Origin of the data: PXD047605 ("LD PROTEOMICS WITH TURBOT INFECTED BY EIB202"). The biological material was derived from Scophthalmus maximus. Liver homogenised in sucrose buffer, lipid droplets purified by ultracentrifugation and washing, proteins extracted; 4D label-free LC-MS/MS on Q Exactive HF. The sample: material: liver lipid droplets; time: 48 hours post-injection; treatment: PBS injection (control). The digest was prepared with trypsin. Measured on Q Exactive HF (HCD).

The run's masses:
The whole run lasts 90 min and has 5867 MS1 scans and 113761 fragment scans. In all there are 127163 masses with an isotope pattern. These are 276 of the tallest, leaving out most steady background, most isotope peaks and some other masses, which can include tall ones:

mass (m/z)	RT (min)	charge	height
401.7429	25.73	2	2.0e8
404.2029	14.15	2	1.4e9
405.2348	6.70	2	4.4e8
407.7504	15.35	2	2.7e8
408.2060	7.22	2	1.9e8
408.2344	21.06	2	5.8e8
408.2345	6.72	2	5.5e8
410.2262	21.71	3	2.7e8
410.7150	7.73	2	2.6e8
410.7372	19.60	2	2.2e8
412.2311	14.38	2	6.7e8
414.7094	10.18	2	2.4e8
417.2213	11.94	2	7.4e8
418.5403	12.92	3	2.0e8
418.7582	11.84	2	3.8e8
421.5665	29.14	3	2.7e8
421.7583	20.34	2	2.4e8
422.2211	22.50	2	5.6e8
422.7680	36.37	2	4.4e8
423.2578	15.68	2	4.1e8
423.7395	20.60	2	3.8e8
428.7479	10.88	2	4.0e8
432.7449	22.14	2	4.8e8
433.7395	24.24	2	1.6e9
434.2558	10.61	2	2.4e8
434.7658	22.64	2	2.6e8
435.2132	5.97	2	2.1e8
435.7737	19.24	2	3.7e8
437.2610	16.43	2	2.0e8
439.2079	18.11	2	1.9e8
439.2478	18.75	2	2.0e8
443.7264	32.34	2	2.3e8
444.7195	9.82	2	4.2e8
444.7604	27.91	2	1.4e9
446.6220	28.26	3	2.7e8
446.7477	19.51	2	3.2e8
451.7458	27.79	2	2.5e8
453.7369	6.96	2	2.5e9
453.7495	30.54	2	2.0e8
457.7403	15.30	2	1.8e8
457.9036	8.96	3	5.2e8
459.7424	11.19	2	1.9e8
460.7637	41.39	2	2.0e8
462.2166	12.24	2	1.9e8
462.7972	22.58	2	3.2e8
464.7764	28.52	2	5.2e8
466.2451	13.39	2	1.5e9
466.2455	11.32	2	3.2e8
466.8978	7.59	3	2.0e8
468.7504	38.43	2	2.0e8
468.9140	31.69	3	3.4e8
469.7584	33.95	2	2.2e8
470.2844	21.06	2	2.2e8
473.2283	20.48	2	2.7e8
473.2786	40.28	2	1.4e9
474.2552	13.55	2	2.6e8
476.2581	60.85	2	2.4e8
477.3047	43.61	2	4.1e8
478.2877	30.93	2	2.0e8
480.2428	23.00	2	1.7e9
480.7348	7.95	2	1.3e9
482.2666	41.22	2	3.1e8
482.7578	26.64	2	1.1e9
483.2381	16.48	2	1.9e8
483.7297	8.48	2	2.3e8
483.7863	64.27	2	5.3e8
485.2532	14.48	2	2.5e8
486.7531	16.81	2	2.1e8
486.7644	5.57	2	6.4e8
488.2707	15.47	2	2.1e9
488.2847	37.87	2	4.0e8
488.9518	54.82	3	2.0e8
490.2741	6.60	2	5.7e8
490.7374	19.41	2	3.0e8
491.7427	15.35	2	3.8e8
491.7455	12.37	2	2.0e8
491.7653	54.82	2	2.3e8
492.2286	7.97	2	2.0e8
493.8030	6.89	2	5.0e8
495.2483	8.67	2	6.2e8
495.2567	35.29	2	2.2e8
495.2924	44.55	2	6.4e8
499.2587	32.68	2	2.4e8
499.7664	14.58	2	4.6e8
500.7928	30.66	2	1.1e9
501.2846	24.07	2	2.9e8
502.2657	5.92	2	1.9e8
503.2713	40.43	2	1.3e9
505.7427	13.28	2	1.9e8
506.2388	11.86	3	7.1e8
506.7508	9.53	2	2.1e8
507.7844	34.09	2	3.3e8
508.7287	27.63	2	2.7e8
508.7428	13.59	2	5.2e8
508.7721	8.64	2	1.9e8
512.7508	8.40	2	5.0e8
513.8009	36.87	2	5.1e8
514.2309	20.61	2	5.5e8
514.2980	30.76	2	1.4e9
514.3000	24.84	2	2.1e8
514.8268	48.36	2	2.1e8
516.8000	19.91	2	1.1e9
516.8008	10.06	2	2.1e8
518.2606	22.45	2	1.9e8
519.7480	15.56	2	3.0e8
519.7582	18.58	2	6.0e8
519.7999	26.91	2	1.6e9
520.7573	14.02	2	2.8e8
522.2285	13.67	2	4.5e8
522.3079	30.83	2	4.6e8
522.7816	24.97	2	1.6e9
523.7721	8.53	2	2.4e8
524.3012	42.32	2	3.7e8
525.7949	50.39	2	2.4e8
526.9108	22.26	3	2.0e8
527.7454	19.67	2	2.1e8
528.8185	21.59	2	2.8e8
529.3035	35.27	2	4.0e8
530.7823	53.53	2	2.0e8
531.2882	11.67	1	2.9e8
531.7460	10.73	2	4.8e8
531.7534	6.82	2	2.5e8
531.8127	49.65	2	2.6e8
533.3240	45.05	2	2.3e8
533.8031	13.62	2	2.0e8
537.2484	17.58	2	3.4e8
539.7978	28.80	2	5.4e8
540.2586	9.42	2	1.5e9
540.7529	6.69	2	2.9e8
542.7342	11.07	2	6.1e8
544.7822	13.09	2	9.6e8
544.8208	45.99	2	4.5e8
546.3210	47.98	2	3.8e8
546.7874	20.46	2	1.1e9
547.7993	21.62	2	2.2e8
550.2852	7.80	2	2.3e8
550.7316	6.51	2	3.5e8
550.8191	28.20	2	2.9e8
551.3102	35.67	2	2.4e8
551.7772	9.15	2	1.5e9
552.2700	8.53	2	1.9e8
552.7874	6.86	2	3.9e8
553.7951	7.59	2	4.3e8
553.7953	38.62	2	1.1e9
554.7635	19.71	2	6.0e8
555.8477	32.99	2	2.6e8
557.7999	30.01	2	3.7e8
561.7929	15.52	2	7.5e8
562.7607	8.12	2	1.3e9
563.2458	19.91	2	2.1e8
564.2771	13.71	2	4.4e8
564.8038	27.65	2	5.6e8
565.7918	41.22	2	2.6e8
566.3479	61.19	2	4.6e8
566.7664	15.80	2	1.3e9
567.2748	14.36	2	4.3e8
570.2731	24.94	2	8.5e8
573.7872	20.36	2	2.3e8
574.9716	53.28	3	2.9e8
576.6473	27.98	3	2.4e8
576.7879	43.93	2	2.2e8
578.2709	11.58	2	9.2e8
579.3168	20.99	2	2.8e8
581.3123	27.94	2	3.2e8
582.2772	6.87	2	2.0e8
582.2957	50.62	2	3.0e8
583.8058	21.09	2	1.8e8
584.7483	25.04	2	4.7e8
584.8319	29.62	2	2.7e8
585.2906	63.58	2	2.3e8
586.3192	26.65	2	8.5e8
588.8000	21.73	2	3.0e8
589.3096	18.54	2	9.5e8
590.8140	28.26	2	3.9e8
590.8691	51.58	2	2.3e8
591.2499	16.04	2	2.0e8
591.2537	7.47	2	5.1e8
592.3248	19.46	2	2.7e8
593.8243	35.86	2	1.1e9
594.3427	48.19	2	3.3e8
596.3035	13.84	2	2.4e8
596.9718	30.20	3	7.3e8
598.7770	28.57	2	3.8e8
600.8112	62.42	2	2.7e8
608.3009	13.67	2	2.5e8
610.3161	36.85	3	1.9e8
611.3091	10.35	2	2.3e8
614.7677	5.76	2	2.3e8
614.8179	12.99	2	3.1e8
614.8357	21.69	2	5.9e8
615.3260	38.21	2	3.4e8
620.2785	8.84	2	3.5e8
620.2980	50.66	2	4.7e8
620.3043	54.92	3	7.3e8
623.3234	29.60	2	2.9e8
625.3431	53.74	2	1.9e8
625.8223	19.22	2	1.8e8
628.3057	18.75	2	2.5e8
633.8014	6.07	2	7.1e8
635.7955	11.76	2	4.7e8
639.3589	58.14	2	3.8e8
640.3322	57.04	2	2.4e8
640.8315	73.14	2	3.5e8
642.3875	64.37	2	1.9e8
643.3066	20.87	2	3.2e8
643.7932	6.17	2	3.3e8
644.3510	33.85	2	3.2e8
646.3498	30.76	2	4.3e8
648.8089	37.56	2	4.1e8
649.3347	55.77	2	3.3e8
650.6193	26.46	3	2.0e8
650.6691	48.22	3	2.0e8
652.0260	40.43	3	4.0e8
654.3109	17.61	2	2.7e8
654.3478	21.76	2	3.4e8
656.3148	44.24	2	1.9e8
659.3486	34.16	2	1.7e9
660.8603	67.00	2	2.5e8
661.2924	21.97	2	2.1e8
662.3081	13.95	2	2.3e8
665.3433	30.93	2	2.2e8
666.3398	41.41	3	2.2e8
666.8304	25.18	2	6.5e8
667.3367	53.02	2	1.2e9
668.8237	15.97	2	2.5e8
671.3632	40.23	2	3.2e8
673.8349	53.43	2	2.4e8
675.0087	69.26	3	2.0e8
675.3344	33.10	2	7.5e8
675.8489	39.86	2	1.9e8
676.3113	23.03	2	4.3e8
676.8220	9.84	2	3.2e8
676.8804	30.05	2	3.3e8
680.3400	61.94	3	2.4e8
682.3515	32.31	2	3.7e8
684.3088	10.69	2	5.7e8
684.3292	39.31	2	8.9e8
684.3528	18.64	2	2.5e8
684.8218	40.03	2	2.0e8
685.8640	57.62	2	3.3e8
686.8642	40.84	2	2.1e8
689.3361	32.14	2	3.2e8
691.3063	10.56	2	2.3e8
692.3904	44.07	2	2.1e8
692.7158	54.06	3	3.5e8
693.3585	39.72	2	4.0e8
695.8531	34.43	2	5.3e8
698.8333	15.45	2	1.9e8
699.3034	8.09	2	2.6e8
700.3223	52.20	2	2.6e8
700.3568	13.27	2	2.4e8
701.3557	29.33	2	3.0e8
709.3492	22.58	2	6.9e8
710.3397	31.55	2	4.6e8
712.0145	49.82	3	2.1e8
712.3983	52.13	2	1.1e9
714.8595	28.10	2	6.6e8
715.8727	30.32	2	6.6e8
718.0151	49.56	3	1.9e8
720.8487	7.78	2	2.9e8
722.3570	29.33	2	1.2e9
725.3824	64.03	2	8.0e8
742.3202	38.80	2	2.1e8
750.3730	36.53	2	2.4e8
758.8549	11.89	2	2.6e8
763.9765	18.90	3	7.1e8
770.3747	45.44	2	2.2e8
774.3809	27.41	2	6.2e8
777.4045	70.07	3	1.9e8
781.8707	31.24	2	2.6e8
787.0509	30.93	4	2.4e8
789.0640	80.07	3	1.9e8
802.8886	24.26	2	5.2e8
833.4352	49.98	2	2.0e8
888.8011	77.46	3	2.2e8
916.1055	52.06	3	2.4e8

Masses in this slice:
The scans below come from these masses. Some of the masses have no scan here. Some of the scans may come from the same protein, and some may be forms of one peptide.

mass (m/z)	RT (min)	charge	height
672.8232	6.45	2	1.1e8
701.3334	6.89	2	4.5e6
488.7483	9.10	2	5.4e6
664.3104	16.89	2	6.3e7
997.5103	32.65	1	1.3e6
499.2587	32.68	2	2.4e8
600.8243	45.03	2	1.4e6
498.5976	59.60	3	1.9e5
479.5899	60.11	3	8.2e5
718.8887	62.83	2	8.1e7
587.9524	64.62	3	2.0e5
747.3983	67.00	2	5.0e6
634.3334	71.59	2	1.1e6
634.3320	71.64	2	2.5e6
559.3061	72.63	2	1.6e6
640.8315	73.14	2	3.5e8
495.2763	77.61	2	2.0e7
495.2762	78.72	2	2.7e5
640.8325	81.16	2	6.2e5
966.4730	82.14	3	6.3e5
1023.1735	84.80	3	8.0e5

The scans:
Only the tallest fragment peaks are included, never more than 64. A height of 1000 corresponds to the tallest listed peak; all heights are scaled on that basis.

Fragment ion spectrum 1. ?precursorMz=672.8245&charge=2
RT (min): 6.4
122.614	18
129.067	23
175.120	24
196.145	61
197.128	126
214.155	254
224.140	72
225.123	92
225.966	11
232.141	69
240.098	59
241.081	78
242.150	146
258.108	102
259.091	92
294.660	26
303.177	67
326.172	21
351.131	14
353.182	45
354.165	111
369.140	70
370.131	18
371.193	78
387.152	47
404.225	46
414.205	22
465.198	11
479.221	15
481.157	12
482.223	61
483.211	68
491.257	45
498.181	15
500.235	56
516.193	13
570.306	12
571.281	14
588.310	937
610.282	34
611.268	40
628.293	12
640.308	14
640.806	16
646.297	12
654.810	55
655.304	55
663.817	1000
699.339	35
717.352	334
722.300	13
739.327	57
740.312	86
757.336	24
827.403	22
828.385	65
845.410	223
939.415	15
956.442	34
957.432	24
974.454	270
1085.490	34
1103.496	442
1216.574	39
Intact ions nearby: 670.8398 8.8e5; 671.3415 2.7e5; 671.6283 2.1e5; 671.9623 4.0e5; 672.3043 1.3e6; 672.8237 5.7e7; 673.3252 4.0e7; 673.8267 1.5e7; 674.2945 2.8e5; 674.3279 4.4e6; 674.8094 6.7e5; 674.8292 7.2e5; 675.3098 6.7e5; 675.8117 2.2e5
ID: QLEEQEPSTAGR [99%]
Identified fragments: 663.817 = parent-18^2 | 588.310 = y6 | 1103.496 = y10 | 717.352 = y7 | 974.454 = y9 | 214.155 = a2 | 845.410 = y8 | 242.150 = b2 | 354.165 = b3-17 | 258.108 = internal EQ | 225.123 = b2-17 | 259.091 = internal EE | 740.312 = b6-17 | 371.193 = b3 | 241.081 = internal EE-18 | 224.140 = b2-18 | 369.140 = internal EEQ-18 | 232.141 = y2 | 483.211 = b4-17 | 303.177 = y3 | 828.385 = y8-17 | 482.223 = b4-18 | 240.098 = internal EQ-18 | 739.327 = b6-18 | 500.235 = b4 | 387.152 = internal EEQ | 404.225 = y4 | 491.257 = y5 | 353.182 = b3-18 | 611.268 = b5-17 | 1216.574 = y11 | 699.339 = y7-18 | 1085.490 = y10-18 | 610.282 = b5-18 | 956.442 = y9-18 | 294.660 = y6^2 | 757.336 = b6 | 957.432 = y9-17 | 175.120 = y1 | 129.067 = internal AG | 827.403 = y8-18 | 414.205 = y8-18^2 | 479.221 = y9-17^2 | 571.281 = y6-17 | 516.193 = internal EEQE | 628.293 = b5

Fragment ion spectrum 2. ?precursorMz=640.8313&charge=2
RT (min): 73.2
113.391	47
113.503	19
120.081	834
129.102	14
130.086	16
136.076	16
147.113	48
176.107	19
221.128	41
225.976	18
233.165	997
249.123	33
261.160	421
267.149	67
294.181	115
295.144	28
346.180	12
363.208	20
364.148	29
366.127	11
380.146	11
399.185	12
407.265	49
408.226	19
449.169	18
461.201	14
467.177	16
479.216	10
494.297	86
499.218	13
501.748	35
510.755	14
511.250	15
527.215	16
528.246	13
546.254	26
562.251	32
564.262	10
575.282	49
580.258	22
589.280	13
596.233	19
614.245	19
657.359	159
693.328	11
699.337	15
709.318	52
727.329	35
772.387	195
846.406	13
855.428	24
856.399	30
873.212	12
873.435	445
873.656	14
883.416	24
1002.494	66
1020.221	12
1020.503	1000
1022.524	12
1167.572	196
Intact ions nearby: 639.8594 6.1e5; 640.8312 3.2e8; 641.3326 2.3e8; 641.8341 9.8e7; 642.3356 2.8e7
ID: LFFTDYSLFK [99%]
Identified fragments: 1020.503 = y8 | 233.165 = a2 | 120.081 = Imm-F | 873.435 = y7 | 261.160 = b2 | 1167.572 = y9 | 772.387 = y6 | 657.359 = y5 | 294.181 = y2 | 494.297 = y4 | 267.149 = internal FF-28 | 1002.494 = y8-18 | 407.265 = y3 | 575.282 = y9-18^2 | 147.113 = y1 | 221.128 = internal FT-28 | 501.748 = y8-18^2 | 249.123 = internal FT | 364.148 = internal FTD | 295.144 = internal FF | 855.428 = y7-18 | 408.226 = b3 | 527.215 = internal FTDY | 136.076 = Imm-Y | 467.177 = internal TDYS | 130.086 = y1-17 | 129.102 = y1-18 | 510.755 = y8^2 | 366.127 = internal DYS | 380.146 = internal TDY | 479.216 = internal DYSL

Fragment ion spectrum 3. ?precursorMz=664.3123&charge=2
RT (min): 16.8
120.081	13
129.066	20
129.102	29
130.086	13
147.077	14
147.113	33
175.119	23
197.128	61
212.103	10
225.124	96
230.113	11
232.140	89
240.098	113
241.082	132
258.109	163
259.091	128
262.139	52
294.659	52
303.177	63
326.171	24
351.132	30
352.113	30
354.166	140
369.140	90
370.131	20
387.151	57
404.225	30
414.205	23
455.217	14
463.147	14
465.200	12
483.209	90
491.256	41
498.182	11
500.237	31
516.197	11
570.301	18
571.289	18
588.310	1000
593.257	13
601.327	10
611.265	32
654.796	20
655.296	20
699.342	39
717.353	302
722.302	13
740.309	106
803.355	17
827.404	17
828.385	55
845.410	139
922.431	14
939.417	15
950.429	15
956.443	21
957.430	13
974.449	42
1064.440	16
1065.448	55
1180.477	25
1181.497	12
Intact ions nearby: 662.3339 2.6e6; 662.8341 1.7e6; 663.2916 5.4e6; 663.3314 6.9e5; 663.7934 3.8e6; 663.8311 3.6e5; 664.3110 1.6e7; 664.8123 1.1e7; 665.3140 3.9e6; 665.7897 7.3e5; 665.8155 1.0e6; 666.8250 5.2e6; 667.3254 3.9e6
Relative to scan 1, this peptide measures about 17.02 Da lighter. Shared peaks include that scan's y3, y4, y5, y6, y6^2, y7, y8 and y9. Shifted by that mass: that scan's b2 to 225.124, b3 to 354.166, b4 to 483.209, b5 to 611.265, b6 to 740.309.
ID: [-17.0265]-QLEEQEPSTAGR [99%]
Identified fragments: 588.310 = y6 | 717.353 = y7 | 258.109 = internal EQ | 354.166 = b3 | 845.410 = y8 | 241.082 = internal EE-18 | 259.091 = internal EE | 240.098 = internal EQ-18 | 740.309 = b6 | 225.124 = b2 | 369.140 = internal EEQ-18 | 483.209 = b4 | 232.140 = y2 | 303.177 = y3 | 197.128 = a2 | 387.151 = internal EEQ | 828.385 = y8-17 | 294.659 = y6^2 | 974.449 = y9 | 491.256 = y5 | 699.342 = y7-18 | 611.265 = b5 | 500.237 = internal LEEQ | 404.225 = y4 | 326.171 = a3 | 175.119 = y1 | 414.205 = y8-18^2 | 956.443 = y9-18 | 129.066 = internal AG | 570.301 = y6-18 | 827.404 = y8-18 | 455.217 = a4 | 957.430 = y9-17 | 593.257 = b5-18 | 722.302 = b6-18 | 465.200 = b4-18 | 516.197 = internal EEQE | 230.113 = internal TAG | 212.103 = internal TAG-18

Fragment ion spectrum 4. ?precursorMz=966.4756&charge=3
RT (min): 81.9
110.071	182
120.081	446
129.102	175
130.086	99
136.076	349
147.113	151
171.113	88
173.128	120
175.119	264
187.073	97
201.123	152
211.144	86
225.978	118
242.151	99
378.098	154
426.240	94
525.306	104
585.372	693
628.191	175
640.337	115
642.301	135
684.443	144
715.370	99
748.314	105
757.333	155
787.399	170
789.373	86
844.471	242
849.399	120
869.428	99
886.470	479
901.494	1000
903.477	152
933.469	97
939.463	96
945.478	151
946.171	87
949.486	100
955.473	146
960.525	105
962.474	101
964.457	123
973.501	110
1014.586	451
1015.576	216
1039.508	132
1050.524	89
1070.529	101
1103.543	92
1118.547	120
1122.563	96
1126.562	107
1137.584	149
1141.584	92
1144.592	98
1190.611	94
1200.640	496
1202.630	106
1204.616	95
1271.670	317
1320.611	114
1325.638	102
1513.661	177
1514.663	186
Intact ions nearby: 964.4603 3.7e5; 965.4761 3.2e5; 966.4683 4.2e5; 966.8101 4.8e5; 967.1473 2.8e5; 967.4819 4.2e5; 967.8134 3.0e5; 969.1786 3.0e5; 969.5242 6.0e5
ID: SPIQVDFVSYM[+15.9949]DDLAGEIGC[+57.0215]VPSLLR [98%]
Identified fragments: 901.494 = y8 | 585.372 = y5 | 1200.640 = y11 | 886.470 = b8 | 1014.586 = y9 | 120.081 = Imm-F | 136.076 = Imm-Y | 1271.670 = y12 | 175.119 = y1 | 844.471 = y7 | 1514.663 = b13 iso1 | 1513.661 = b13 | 787.399 = b7 | 378.098 = internal M[+15.9949]DD | 201.123 = internal SL | 684.443 = y6 | 1118.547 = b10-18 | 173.128 = internal SL-28 | 640.337 = b6 | 973.501 = b9 | 525.306 = b5 | 242.151 = internal IQ | 869.428 = b8-17 | 187.073 = internal GE | 426.240 = b4 | 171.113 = internal IG | 211.144 = internal PI

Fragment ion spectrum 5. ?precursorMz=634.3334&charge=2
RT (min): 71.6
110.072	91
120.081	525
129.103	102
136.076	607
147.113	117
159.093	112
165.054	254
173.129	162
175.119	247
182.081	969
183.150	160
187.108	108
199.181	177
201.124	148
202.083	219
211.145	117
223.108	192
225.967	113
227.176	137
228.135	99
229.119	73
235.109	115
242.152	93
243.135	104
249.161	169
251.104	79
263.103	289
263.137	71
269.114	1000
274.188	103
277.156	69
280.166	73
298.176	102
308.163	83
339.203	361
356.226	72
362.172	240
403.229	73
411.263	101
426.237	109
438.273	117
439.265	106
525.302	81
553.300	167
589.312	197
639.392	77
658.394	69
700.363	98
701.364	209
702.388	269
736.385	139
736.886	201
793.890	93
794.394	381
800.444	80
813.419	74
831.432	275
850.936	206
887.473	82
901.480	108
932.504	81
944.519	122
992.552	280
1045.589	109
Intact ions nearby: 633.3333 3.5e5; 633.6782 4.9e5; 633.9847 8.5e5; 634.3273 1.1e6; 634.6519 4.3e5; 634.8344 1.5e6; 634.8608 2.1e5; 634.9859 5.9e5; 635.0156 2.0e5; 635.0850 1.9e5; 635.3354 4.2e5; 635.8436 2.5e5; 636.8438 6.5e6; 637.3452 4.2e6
ID: LSPIQVDFVSY [99%]
Identified fragments: 269.114 = y2 | 182.081 = y1 | 136.076 = Imm-Y | 120.081 = Imm-F | 339.203 = internal PIQ | 362.172 = internal VDF | 553.300 = internal PIQVD | 173.129 = a2 | 201.124 = b2 | 736.385 = b7-17 | 438.273 = internal PIQV | 426.237 = internal SPIQ | 298.176 = b3 | 411.263 = b4 | 251.104 = y2-18 | 280.166 = b3-18

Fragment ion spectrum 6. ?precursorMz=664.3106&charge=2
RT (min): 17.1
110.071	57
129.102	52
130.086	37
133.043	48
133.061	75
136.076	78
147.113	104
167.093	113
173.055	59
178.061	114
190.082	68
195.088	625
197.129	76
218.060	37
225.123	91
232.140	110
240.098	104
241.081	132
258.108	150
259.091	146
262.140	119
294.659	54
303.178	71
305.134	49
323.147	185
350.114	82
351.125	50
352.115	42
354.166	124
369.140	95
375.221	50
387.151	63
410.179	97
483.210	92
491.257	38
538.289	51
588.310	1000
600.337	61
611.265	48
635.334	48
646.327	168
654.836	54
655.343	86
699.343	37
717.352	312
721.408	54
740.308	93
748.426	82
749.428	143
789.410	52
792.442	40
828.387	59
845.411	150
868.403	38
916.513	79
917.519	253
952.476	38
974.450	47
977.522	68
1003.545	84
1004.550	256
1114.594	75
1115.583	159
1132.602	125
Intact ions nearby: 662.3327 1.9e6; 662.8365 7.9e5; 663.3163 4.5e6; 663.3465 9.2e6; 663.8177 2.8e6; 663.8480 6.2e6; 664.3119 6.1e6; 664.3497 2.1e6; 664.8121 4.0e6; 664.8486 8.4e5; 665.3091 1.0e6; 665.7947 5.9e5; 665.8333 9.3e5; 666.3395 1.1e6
Same precursor as scan 3 and at about the same time. The peaks in common include scan 3's y2, y3, y5, y6, y6^2, y7, y8 and y9.
ID: [-17.0265]-QLEEQEPSTAGR [99%]
Identified fragments: 588.310 = y6 | 717.352 = y7 | 845.411 = y8 | 354.166 = b3 | 232.140 = y2 | 369.140 = internal EEQ-18 | 740.308 = b6 | 483.210 = b4 | 225.123 = b2 | 197.129 = a2 | 303.178 = y3 | 387.151 = internal EEQ | 828.387 = y8-17 | 294.659 = y6^2 | 611.265 = b5 | 974.450 = y9 | 491.257 = y5 | 699.343 = y7-18
Further peaks fit a co-eluting peptide: GHQSPAPLYLDK (2+, m/z 663.34): 147.113 = y1 | 195.088 = b2 | 262.140 = y2 | 323.147 = b3 | 375.221 = y3 | 410.179 = b4 | 538.289 = y4 | 748.426 = y6 | 916.513 = y8 | 1003.545 = y9

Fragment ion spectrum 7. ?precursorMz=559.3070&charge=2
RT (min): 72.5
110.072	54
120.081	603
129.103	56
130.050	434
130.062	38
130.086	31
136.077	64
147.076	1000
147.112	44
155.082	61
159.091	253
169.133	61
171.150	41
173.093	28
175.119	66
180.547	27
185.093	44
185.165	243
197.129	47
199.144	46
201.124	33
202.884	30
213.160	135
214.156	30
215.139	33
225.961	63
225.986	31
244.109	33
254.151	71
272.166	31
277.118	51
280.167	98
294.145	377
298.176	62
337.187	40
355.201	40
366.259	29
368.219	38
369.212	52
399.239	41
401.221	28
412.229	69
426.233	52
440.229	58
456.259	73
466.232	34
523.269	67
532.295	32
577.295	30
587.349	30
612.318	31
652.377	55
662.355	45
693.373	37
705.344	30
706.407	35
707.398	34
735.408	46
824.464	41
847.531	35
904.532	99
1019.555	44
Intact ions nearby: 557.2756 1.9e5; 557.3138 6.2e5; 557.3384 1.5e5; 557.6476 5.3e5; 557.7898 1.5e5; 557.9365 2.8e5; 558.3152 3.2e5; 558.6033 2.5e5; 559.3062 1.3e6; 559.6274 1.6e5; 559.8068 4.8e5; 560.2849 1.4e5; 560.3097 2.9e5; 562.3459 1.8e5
ID: VLWGPVTAFQ [99%]
Identified fragments: 147.076 = y1 | 120.081 = Imm-F | 130.050 = y1-17 | 294.145 = y2 | 159.091 = Imm-W | 185.165 = a2 | 213.160 = b2 | 280.167 = internal PVT-18 | 456.259 = b4 | 254.151 = internal GPV | 298.176 = internal PVT | 169.133 = internal PV-28 | 155.082 = internal GP | 440.229 = internal WGPV | 652.377 = b6 | 369.212 = internal PVTA | 277.118 = y2-17 | 197.129 = internal PV | 735.408 = b7-18 | 662.355 = y6 | 824.464 = b8 | 399.239 = b3 | 466.232 = y4 | 244.109 = internal WG | 201.124 = internal VT | 173.093 = internal TA

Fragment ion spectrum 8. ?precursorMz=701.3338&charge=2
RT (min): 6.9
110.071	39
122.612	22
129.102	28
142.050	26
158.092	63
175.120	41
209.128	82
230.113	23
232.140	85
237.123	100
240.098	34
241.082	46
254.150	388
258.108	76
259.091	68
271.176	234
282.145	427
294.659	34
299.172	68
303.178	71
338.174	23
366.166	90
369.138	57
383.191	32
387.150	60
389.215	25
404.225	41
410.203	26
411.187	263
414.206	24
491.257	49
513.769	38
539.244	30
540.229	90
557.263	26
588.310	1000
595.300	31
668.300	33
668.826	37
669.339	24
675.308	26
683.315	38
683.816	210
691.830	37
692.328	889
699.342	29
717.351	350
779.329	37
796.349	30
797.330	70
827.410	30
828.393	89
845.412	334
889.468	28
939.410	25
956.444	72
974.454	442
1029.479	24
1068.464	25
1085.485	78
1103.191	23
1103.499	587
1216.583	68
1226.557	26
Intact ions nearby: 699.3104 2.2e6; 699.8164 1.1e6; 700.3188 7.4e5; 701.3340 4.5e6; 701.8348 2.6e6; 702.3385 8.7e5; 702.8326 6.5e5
ID: [+57.0215]-QLEEQEPSTAGR [30%]; or none of these [70%]
Identified fragments: 588.310 = y6 | 692.328 = parent-18^2 | 1103.499 = y10 | 974.454 = y9 | 282.145 = b2-17 | 717.351 = y7 | 845.412 = y8 | 411.187 = b3-17 | 271.176 = a2 | 540.229 = b4-17 | 232.140 = y2 | 1085.485 = y10-18 | 258.108 = internal EQ | 956.444 = y9-18 | 303.178 = y3 | 797.330 = b6-17 | 1216.583 = y11 | 299.172 = b2 | 259.091 = internal EE | 158.092 = a1 | 387.150 = internal EEQ | 369.138 = internal EEQ-18 | 491.257 = y5 | 241.082 = internal EE-18 | 404.225 = y4 | 175.120 = y1 | 294.659 = y6^2 | 240.098 = internal EQ-18 | 796.349 = b6-18 | 539.244 = b4-18 | 699.342 = y7-18 | 410.203 = b3-18 | 414.206 = y8-18^2 | 230.113 = internal TAG

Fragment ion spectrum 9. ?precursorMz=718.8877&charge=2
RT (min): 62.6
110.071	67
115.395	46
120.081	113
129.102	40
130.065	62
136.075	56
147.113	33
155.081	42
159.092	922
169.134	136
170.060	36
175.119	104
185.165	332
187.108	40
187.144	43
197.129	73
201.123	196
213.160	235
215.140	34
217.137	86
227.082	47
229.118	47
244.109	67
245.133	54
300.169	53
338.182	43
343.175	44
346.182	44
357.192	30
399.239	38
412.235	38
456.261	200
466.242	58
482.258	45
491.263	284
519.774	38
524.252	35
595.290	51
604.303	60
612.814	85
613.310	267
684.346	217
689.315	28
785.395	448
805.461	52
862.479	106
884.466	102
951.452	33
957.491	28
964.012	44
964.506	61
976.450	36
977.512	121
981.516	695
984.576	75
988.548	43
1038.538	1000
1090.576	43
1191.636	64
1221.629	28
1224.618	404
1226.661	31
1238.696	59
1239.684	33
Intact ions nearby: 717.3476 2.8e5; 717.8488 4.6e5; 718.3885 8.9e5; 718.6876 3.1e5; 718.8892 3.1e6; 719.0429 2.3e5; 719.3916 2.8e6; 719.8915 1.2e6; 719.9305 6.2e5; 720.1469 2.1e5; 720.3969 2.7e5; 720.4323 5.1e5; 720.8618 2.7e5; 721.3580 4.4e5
Compared with scan 7, the neutral mass is about 319.16 Da heavier. Recurring here: scan 7's b2, b3 and b4. Moved by the same mass: that scan's y1 to 466.242 (y3 here), y2 to 613.310 (y4 here), y4 to 785.395 (y6 here), y6 to 981.516 (y8 here).
ID: VLWGPVTAFQYR [99%]
Identified fragments: 1038.538 = y9 | 159.092 = Imm-W | 981.516 = y8 | 785.395 = y6 | 1224.618 = y10 | 185.165 = a2 | 491.263 = y8^2 | 613.310 = y4 | 213.160 = b2 | 684.346 = y5 | 456.261 = b4 | 201.123 = internal VT | 169.134 = internal PV-28 | 120.081 = Imm-F | 175.119 = y1 | 884.466 = y7 | 612.814 = y10^2 | 197.129 = internal PV | 244.109 = internal WG | 604.303 = y10-17^2 | 466.242 = y3 | 136.075 = Imm-Y | 300.169 = internal LW | 482.258 = y8-18^2 | 338.182 = y2 | 155.081 = internal GP | 399.239 = b3 | 519.774 = y9^2 | 357.192 = internal LWG

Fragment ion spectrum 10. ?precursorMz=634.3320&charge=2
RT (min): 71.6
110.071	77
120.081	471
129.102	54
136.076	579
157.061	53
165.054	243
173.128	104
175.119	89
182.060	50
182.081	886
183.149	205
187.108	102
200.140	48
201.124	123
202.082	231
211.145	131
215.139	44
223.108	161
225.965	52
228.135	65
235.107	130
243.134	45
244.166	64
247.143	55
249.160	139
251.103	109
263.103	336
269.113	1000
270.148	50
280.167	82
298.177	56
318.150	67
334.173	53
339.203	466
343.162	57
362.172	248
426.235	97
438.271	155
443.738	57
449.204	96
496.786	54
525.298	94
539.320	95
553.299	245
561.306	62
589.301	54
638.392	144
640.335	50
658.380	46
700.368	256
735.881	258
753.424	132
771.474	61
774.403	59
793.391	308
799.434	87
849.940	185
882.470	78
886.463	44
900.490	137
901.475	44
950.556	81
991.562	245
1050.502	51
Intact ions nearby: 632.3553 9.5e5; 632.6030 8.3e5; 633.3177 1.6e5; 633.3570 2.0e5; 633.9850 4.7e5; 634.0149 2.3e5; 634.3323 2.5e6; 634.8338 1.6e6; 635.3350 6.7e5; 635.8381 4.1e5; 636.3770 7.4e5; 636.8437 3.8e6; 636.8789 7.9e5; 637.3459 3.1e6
Same precursor as scan 5 and at about the same time. The peaks in common include scan 5's b2, b3, y1 and y2.
ID: LSPIQVDFVSY [99%]
Identified fragments: 269.113 = y2 | 182.081 = y1 | 136.076 = Imm-Y | 120.081 = Imm-F | 339.203 = internal PIQ | 263.103 = internal DF | 700.368 = internal PIQVDF | 362.172 = internal VDF | 553.299 = internal PIQVD | 183.149 = internal PI-28 | 438.271 = internal PIQV | 638.392 = b6 | 900.490 = b8 | 753.424 = b7 | 211.145 = internal PI | 235.107 = internal DF-28 | 201.124 = b2 | 251.103 = y2-18 | 173.128 = a2 | 187.108 = internal VS | 426.235 = internal SPIQ | 449.204 = internal DFVS | 539.320 = b5 | 280.167 = b3-18 | 882.470 = b8-18 | 228.135 = internal QV | 343.162 = internal QVD | 298.177 = b3 | 247.143 = internal FV | 1050.502 = y9-17 | 200.140 = internal QV-28

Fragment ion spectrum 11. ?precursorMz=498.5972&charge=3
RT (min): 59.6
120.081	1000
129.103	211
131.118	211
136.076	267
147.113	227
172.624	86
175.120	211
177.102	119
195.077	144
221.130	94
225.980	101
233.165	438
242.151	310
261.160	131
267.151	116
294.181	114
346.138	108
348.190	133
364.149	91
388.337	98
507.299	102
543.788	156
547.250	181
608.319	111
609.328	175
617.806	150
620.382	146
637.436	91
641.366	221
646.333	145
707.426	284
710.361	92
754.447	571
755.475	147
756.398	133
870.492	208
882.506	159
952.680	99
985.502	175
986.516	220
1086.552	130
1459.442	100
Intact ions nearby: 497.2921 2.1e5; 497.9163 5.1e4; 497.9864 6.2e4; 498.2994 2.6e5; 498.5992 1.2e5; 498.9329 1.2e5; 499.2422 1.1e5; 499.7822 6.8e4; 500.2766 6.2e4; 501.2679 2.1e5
Against scan 2, this peptide measures about 213.12 Da heavier. Recurring here: that scan's b2. Shifted by that mass: that scan's y2 to 507.299 (y3 here), y3 to 620.382 (y4 here), y4 to 707.426 (y5 here), y5 to 870.492 (y6 here), y6 to 985.502 (y7 here).
ID: LFFTDYSLFK[+57.0215]R [75%]; or none of these [25%]
Identified fragments: 120.081 = Imm-F | 233.165 = a2 | 707.426 = y5 | 136.076 = Imm-Y | 175.120 = y1 | 870.492 = y6 | 985.502 = y7 | 543.788 = y8^2 | 620.382 = y4 | 348.190 = internal SLF | 261.160 = b2 | 1086.552 = y8 | 608.319 = y9-18^2 | 346.138 = internal FTD-18 | 507.299 = y3 | 364.149 = internal FTD

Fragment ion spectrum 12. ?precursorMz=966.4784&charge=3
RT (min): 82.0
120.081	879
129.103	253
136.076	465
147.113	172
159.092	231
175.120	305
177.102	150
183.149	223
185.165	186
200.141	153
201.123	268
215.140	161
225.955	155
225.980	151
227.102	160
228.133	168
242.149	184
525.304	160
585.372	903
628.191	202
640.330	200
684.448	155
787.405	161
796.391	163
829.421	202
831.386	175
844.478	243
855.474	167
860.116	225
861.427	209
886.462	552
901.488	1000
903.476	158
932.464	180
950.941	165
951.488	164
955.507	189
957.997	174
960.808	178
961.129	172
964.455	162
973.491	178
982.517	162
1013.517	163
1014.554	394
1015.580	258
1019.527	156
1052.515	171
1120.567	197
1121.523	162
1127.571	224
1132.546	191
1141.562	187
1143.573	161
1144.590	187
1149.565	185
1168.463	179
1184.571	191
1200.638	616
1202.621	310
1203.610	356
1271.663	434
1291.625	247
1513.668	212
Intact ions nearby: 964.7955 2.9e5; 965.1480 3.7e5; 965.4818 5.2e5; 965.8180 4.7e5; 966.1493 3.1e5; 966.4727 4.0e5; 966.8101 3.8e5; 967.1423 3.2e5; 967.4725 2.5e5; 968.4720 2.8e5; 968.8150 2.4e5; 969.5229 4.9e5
The same precursor as scan 4 and at about the same time. Shared peaks include that scan's b13, y1, y5, y6, y7, y8, y11 and y12.
ID: SPIQVDFVSYM[+15.9949]DDLAGEIGC[+57.0215]VPSLLR [98%]
Identified fragments: 901.488 = y8 | 585.372 = y5 | 120.081 = Imm-F | 1200.638 = y11 | 886.462 = b8 | 136.076 = Imm-Y | 1271.663 = y12 | 175.120 = y1 | 201.123 = internal SL | 1291.625 = y23-18^2 | 844.478 = y7 | 1513.668 = b13 | 640.330 = b6 | 955.507 = b9-18 | 242.149 = internal IQ | 973.491 = b9 | 960.808 = parent-17^3 | 228.133 = internal QV | 787.405 = b7 | 525.304 = b5 | 684.448 = y6 | 200.141 = internal QV-28

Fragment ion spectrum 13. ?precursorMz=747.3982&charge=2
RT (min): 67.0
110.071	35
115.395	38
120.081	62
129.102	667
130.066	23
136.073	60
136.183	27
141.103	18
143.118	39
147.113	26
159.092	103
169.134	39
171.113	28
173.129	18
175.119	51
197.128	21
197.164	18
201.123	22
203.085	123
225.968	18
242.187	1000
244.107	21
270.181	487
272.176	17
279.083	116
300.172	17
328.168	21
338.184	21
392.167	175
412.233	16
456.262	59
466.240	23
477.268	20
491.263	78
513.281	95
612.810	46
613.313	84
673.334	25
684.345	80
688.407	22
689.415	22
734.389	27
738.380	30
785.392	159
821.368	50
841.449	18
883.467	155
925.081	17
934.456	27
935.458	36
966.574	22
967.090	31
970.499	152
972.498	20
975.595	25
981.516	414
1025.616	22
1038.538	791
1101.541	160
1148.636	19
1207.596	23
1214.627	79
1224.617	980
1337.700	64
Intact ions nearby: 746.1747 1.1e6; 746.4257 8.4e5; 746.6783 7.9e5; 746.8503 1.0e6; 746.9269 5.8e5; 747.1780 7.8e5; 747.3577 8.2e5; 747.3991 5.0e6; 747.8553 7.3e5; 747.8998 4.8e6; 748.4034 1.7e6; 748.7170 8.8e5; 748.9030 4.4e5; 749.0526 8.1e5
Compared with scan 9, the neutral mass is about 57.02 Da heavier. The peaks in common include scan 9's y4, y5, y6, y8, y8^2, y9, y10 and y10^2. Moved by the same mass: that scan's b2 to 270.181, b3 to 456.262, b4 to 513.281.
ID: [+57.0215]-VLWGPVTAFQYR [75%]; or none of these [25%]
Identified fragments: 242.187 = a2 | 1224.617 = y10 | 1038.538 = y9 | 129.102 = a1 | 270.181 = b2 | 981.516 = y8 | 785.392 = y6 | 159.092 = Imm-W | 513.281 = b4 | 613.313 = y4 | 684.345 = y5 | 491.263 = y8^2 | 1337.700 = y11 | 120.081 = Imm-F | 136.073 = Imm-Y | 456.262 = b3 | 175.119 = y1 | 612.810 = y10^2 | 169.134 = internal PV-28 | 466.240 = y3 | 1207.596 = y10-17 | 201.123 = internal VT | 197.128 = internal PV | 338.184 = y2 | 244.107 = internal WG | 173.129 = internal VT-28 | 300.172 = internal LW | 272.176 = internal LW-28

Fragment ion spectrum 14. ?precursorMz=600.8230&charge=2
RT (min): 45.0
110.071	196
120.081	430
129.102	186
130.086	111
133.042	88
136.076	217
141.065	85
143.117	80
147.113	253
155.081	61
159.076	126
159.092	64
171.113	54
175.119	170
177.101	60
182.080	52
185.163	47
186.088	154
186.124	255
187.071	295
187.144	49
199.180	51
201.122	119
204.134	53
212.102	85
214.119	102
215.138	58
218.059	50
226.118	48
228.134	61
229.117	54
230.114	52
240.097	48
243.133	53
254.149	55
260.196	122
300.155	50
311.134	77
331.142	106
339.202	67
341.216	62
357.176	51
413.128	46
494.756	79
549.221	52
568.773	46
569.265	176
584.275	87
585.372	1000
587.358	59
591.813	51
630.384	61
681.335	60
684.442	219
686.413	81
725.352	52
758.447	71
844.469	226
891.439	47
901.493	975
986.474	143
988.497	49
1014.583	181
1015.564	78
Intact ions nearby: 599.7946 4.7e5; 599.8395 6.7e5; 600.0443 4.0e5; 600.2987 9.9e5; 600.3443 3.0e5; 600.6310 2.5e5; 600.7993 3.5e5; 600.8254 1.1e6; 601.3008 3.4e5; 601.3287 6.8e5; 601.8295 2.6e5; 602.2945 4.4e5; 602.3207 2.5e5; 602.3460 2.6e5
Against scan 4, this peptide measures about 1696.77 Da lighter. Shared peaks include scan 4's y1, y5, y6, y7, y8 and y9.
ID: GEIGC[+57.0215]VPSLLR [99%]
Identified fragments: 585.372 = y5 | 901.493 = y8 | 187.071 = b2 | 844.469 = y7 | 684.442 = y6 | 1014.583 = y9 | 175.119 = y1 | 159.076 = a2 | 201.122 = internal SL | 331.142 = internal IGC[+57.0215] | 133.042 = Imm-C(cam) | 143.117 = internal IG-28 | 215.138 = internal EI-28 | 171.113 = internal IG | 243.133 = internal EI | 357.176 = b4 | 591.813 = parent-18^2 | 218.059 = internal GC[+57.0215] | 300.155 = b3

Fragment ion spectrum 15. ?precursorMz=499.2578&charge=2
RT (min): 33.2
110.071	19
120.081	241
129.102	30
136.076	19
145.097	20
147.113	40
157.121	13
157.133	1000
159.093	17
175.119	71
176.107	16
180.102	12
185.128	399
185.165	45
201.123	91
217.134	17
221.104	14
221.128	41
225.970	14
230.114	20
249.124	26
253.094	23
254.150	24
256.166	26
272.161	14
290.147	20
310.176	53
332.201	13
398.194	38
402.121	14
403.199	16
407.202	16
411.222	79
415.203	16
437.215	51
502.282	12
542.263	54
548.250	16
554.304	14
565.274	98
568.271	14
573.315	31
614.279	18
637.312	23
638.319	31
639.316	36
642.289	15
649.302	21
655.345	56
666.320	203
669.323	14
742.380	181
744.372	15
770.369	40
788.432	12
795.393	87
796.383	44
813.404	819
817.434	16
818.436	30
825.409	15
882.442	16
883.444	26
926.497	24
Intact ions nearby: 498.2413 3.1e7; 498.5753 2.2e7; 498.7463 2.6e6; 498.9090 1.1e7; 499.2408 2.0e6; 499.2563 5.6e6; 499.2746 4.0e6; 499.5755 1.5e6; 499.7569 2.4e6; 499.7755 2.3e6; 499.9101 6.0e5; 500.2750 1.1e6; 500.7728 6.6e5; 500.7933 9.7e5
ID: AIFTQFDR [99%]
Identified fragments: 157.133 = a2 | 185.128 = b2 | 120.081 = Imm-F | 666.320 = y5 | 565.274 = y4 | 175.119 = y1 | 437.215 = y3 | 221.128 = internal FT-28 | 398.194 = y6-18^2 | 249.124 = internal FT | 649.302 = y5-17 | 230.114 = internal TQ | 290.147 = y2 | 407.202 = y6^2 | 548.250 = y4-17 | 332.201 = b3

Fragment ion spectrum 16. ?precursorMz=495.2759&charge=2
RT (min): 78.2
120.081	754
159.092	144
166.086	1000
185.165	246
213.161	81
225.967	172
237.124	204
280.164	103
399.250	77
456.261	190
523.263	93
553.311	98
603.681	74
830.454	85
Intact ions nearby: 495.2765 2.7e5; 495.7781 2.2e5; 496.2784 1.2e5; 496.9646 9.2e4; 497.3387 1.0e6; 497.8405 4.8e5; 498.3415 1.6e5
Against scan 7, this peptide measures about 128.06 Da lighter. Recurring here: that scan's b2 and b4. Moved by the same mass: scan 7's y2 to 166.086 (y1 here).
ID: VLWGPVTAF [99%]
Identified fragments: 166.086 = y1 | 120.081 = Imm-F | 185.165 = a2 | 237.124 = y2 | 456.261 = b4 | 159.092 = Imm-W | 553.311 = b5 | 213.161 = b2

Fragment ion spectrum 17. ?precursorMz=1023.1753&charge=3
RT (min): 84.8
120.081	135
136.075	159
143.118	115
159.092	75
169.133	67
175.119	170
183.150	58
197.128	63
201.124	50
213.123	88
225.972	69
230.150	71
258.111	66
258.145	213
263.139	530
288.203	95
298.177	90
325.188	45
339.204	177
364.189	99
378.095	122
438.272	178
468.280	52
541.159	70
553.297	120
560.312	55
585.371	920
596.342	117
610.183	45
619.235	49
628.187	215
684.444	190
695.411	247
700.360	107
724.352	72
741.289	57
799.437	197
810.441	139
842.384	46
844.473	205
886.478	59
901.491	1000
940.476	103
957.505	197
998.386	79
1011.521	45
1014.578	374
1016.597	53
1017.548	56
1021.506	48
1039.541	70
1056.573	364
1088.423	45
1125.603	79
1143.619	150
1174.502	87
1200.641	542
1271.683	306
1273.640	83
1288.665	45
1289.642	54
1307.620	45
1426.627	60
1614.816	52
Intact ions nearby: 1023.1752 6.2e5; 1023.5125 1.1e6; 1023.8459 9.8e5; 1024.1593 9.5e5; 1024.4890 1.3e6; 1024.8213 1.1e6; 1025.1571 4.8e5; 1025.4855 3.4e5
Against scan 12, the neutral mass is about 170.09 Da heavier. Shared peaks include that scan's y1, y5, y6, y7, y8, y11 and y12. Shifted by that mass: scan 12's b5 to 695.411 (b6 here), b7 to 957.505 (b8 here), b8 to 1056.573 (b9 here).
ID: [+57.0215]-LSPIQVDFVSYM[+15.9949]DDLAGEIGC[+57.0215]VPSLLR [55%]; or none of these [45%]
Identified fragments: 901.491 = y8 | 585.371 = y5 | 1200.641 = y11 | 1014.578 = y9 | 1056.573 = b9 | 1271.683 = y12 | 695.411 = b6 | 258.145 = b2 | 844.473 = y7 | 957.505 = b8 | 684.444 = y6 | 438.272 = internal PIQV | 339.204 = internal PIQ | 175.119 = y1 | 136.075 = Imm-Y | 810.441 = b7 | 120.081 = Imm-F | 378.095 = internal M[+15.9949]DD | 553.297 = internal PIQVD | 596.342 = b5 | 143.118 = a1 | 940.476 = b8-17 | 288.203 = y2 | 298.177 = internal SPI | 1125.603 = b10-18 | 230.150 = a2 | 541.159 = internal YM[+15.9949]DD | 1039.541 = b9-17 | 169.133 = internal VP-28 | 197.128 = internal VP | 1289.642 = b11-17 | 468.280 = b4 | 1614.816 = y15 | 201.124 = internal SL | 1288.665 = b11-18

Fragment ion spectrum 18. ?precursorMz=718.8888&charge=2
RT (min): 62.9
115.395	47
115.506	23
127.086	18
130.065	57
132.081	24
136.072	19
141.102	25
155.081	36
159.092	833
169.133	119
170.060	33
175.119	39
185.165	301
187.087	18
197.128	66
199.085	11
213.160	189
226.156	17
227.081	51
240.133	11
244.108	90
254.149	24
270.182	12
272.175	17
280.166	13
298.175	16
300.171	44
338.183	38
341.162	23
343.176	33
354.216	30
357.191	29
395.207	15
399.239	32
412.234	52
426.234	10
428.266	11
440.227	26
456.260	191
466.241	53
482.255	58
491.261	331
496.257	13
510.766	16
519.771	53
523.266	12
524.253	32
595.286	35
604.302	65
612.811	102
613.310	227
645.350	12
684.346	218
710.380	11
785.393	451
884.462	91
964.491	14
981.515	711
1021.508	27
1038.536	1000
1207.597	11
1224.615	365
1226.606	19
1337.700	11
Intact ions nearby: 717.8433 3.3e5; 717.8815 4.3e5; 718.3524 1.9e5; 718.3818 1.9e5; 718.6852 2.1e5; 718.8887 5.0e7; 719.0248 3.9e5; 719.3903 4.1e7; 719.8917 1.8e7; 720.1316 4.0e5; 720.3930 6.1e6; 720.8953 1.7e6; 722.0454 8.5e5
Same precursor as scan 9 and at about the same time. Recurring here: that scan's y6, y7, y8, y8^2, y9, y9^2, y10 and y10^2.
ID: VLWGPVTAFQYR [99%]
Identified fragments: 1038.536 = y9 | 159.092 = Imm-W | 981.515 = y8 | 785.393 = y6 | 1224.615 = y10 | 491.261 = y8^2 | 185.165 = a2 | 613.310 = y4 | 684.346 = y5 | 456.260 = b4 | 213.160 = b2 | 169.133 = internal PV-28 | 612.811 = y10^2 | 884.462 = y7 | 244.108 = internal WG | 197.128 = internal PV | 604.302 = y10-17^2 | 482.255 = y8-18^2 | 519.771 = y9^2 | 466.241 = y3 | 300.171 = internal LW | 175.119 = y1 | 338.183 = y2 | 155.081 = internal GP | 399.239 = b3 | 357.191 = internal LWG | 1021.508 = y9-17 | 440.227 = internal WGPV | 254.149 = internal GPV | 341.162 = internal WGP | 127.086 = internal GP-28 | 272.175 = internal LW-28 | 298.175 = internal PVT | 510.766 = y9-18^2 | 964.491 = y8-17 | 280.166 = internal PVT-18 | 1337.700 = y11 | 428.266 = a4 | 1207.597 = y10-17 | 710.380 = parent-17^2

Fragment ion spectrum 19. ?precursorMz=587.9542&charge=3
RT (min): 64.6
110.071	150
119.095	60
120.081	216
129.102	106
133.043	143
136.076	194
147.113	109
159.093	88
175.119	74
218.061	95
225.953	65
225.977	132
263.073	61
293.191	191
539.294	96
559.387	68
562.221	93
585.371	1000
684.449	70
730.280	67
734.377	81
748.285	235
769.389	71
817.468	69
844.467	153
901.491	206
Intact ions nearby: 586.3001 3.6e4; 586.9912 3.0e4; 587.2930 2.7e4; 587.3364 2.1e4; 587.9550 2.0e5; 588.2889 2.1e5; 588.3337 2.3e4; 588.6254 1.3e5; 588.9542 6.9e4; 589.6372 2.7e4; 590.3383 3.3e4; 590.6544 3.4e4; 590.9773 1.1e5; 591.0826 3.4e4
Compared with scan 4, the neutral mass is about 1135.56 Da lighter. Shared peaks include that scan's y1, y5, y6, y7 and y8.
ID: M[+15.9949]DDLAGEIGC[+57.0215]VPSLLR [99%]
Identified fragments: 585.371 = y5 | 748.285 = b7 | 901.491 = y8 | 293.191 = y5^2 | 844.467 = y7 | 133.043 = Imm-C(cam) | 218.061 = internal GC[+57.0215] | 562.221 = b5 | 175.119 = y1 | 684.449 = y6 | 730.280 = b7-18 | 263.073 = b2

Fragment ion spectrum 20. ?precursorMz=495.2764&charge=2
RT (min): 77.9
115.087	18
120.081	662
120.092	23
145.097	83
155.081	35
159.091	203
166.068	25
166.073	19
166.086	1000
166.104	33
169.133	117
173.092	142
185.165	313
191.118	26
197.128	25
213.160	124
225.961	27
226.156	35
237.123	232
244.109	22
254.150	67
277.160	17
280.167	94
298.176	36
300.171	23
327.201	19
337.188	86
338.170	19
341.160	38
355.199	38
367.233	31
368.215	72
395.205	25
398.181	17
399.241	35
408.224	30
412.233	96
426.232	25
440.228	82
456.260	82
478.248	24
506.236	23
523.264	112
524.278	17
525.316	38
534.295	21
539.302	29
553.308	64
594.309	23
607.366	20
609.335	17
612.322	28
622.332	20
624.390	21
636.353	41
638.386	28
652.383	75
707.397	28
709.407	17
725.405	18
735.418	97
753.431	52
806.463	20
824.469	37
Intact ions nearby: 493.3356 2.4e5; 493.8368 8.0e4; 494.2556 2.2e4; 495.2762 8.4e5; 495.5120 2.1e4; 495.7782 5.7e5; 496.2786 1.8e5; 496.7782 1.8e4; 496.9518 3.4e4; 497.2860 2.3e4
The same precursor as scan 16 and at about the same time. Shared peaks include that scan's b2, b4, b5, y1 and y2.
ID: VLWGPVTAF [99%]
Identified fragments: 166.086 = y1 | 120.081 = Imm-F | 185.165 = a2 | 237.123 = y2 | 159.091 = Imm-W | 173.092 = internal TA | 213.160 = b2 | 169.133 = internal PV-28 | 735.418 = b7-18 | 280.167 = internal PVT-18 | 145.097 = internal TA-28 | 440.228 = internal WGPV | 456.260 = b4 | 652.383 = b6 | 254.150 = internal GPV | 553.308 = b5 | 753.431 = b7 | 341.160 = internal WGP | 525.316 = a5 | 355.199 = internal GPVT | 824.469 = b8 | 298.176 = internal PVT | 399.241 = b3 | 155.081 = internal GP | 197.128 = internal PV | 300.171 = internal LW | 244.109 = internal WG | 534.295 = y5 | 624.390 = a6 | 806.463 = b8-18 | 338.170 = y3

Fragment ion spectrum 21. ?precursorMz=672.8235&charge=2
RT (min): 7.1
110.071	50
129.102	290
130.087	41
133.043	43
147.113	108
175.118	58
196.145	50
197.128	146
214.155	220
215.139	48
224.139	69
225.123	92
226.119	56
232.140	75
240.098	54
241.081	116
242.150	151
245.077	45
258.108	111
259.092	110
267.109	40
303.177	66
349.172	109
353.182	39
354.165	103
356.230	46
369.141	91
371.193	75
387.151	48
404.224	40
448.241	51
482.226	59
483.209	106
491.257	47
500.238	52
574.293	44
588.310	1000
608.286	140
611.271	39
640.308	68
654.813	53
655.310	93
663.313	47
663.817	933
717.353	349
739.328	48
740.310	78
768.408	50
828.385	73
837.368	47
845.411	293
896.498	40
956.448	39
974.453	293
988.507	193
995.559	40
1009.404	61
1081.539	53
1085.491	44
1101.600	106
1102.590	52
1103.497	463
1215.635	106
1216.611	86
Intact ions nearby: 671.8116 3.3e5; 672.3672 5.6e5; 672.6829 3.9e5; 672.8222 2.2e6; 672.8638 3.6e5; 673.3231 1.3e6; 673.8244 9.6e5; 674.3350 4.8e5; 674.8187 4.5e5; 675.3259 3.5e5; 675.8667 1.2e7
The same precursor as scan 1. The peaks in common include scan 1's y3, y4, y5, y6, y7, y8, y9 and y10.
ID: QLEEQEPSTAGR [99%]
Identified fragments: 588.310 = y6 | 663.817 = parent-18^2 | 1103.497 = y10 | 717.353 = y7 | 974.453 = y9 | 845.411 = y8 | 214.155 = a2 | 242.150 = b2 | 241.081 = internal EE-18 | 258.108 = internal EQ | 259.092 = internal EE | 483.209 = b4-17 | 354.165 = b3-17 | 225.123 = b2-17 | 369.141 = internal EEQ-18 | 740.310 = b6-17 | 371.193 = b3 | 232.140 = y2 | 828.385 = y8-17 | 224.139 = b2-18 | 303.177 = y3 | 482.226 = b4-18 | 175.118 = y1 | 240.098 = internal EQ-18 | 500.238 = b4 | 387.151 = internal EEQ | 739.328 = b6-18 | 491.257 = y5 | 837.368 = b7-17 | 1085.491 = y10-18 | 404.224 = y4 | 611.271 = b5-17 | 353.182 = b3-18 | 956.448 = y9-18
Further peaks fit a co-eluting peptide: KNIGGANQIVSDK (2+, m/z 672.37): 147.113 = y1 | 349.172 = y3 | 356.230 = b3 | 448.241 = y4 | 896.498 = b9 | 988.507 = y10 | 995.559 = b10 | 1215.635 = y12

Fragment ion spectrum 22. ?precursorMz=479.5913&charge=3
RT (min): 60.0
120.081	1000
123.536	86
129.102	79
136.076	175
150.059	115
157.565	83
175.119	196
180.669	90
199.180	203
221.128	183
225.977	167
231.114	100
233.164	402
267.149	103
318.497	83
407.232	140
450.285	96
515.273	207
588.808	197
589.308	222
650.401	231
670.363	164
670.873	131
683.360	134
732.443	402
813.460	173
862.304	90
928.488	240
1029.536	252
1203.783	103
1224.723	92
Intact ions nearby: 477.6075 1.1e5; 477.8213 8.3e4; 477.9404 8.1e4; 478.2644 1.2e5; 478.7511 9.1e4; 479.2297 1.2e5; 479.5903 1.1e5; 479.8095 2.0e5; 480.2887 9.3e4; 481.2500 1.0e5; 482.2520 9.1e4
Against scan 2, this peptide measures about 156.10 Da heavier. Shifted by that mass: scan 2's y2 to 450.285 (y3 here), y4 to 650.401 (y5 here), y5 to 813.460 (y6 here), y6 to 928.488 (y7 here), y7 to 1029.536 (y8 here).
ID: LFFTDYSLFKR [99%]
Identified fragments: 120.081 = Imm-F | 233.164 = a2 | 1029.536 = y8 | 928.488 = y7 | 650.401 = y5 | 589.308 = y9^2 iso1 | 515.273 = y8^2 | 588.808 = y9^2 | 175.119 = y1 | 136.076 = Imm-Y | 813.460 = y6 | 407.232 = y6^2 | 450.285 = y3

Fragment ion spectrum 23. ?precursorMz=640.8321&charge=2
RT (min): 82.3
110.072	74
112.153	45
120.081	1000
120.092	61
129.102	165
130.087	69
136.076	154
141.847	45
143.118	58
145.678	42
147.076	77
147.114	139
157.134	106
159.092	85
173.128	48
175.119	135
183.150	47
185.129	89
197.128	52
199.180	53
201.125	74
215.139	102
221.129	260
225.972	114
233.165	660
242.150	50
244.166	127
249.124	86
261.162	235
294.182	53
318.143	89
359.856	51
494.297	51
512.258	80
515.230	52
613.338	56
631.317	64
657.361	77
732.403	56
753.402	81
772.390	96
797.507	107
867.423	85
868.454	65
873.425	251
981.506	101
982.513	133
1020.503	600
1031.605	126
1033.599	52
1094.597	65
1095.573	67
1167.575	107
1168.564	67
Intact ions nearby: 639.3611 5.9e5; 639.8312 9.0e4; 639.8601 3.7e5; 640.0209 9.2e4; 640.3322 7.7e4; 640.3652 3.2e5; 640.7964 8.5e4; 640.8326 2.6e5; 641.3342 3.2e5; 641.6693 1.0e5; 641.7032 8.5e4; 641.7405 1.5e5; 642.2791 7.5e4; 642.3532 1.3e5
The same precursor as scan 2, but 9 min later. The peaks in common include that scan's y1, y2, y4, y5, y6, y7, y8 and y9.
ID: LFFTDYSLFK [99%]
Identified fragments: 120.081 = Imm-F | 233.165 = a2 | 1020.503 = y8 | 221.129 = internal FT-28 | 873.425 = y7 | 261.162 = b2 | 129.102 = y1-18 | 136.076 = Imm-Y | 147.114 = y1 | 1167.575 = y9 | 772.390 = y6 | 249.124 = internal FT | 657.361 = y5 | 201.125 = internal SL | 130.087 = y1-17 | 294.182 = y2 | 494.297 = y4 | 173.128 = internal SL-28

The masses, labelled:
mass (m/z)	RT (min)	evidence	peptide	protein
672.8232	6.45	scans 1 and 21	QLEEQEPSTAGR	Flavin-containing monooxygenase (A0A2U9C3Z0)
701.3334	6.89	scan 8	[+57.0215]-QLEEQEPSTAGR (only a guess)	Flavin-containing monooxygenase (A0A2U9C3Z0), if the peptide is right
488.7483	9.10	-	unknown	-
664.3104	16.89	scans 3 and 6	[-17.0265]-QLEEQEPSTAGR	Flavin-containing monooxygenase (A0A2U9C3Z0)
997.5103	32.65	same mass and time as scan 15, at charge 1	AIFTQFDR	Flavin-containing monooxygenase (A0A2U9C3Z0)
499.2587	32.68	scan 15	AIFTQFDR	Flavin-containing monooxygenase (A0A2U9C3Z0)
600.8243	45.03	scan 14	GEIGC[+57.0215]VPSLLR	Flavin-containing monooxygenase (A0A2U9C3Z0)
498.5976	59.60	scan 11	LFFTDYSLFK[+57.0215]R (uncertain)	Flavin-containing monooxygenase (A0A2U9C3Z0), if the peptide is right
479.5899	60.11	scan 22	LFFTDYSLFKR	Flavin-containing monooxygenase (A0A2U9C3Z0)
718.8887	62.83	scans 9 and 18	VLWGPVTAFQYR	Flavin-containing monooxygenase (A0A2U9C3Z0)
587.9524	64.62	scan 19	M[+15.9949]DDLAGEIGC[+57.0215]VPSLLR	Flavin-containing monooxygenase (A0A2U9C3Z0)
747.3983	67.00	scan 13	[+57.0215]-VLWGPVTAFQYR (uncertain)	Flavin-containing monooxygenase (A0A2U9C3Z0), if the peptide is right
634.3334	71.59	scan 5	LSPIQVDFVSY	Flavin-containing monooxygenase (A0A2U9C3Z0)
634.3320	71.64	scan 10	LSPIQVDFVSY	Flavin-containing monooxygenase (A0A2U9C3Z0)
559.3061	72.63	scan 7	VLWGPVTAFQ	Flavin-containing monooxygenase (A0A2U9C3Z0)
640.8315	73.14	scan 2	LFFTDYSLFK	Flavin-containing monooxygenase (A0A2U9C3Z0)
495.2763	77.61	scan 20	VLWGPVTAF	Flavin-containing monooxygenase (A0A2U9C3Z0)
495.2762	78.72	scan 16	VLWGPVTAF	Flavin-containing monooxygenase (A0A2U9C3Z0)
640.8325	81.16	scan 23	LFFTDYSLFK	Flavin-containing monooxygenase (A0A2U9C3Z0)
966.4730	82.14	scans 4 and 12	SPIQVDFVSYM[+15.9949]DDLAGEIGC[+57.0215]VPSLLR	Flavin-containing monooxygenase (A0A2U9C3Z0)
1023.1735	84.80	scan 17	[+57.0215]-LSPIQVDFVSYM[+15.9949]DDLAGEIGC[+57.0215]VPSLLR (uncertain)	Flavin-containing monooxygenase (A0A2U9C3Z0), if the peptide is right

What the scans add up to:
- Scans 1, 2, 3, 4, 5, 6, 7, 9, 10, 12, 14, 15, 16, 18, 19, 20, 21, 22 and 23: 11 peptides of Flavin-containing monooxygenase (SMAX5B_017607, A0A2U9C3Z0). These scans cover residues 713-762, 775-782 and 791-802 of its 840 residues. Scans 8, 11, 13 and 17 may belong here too.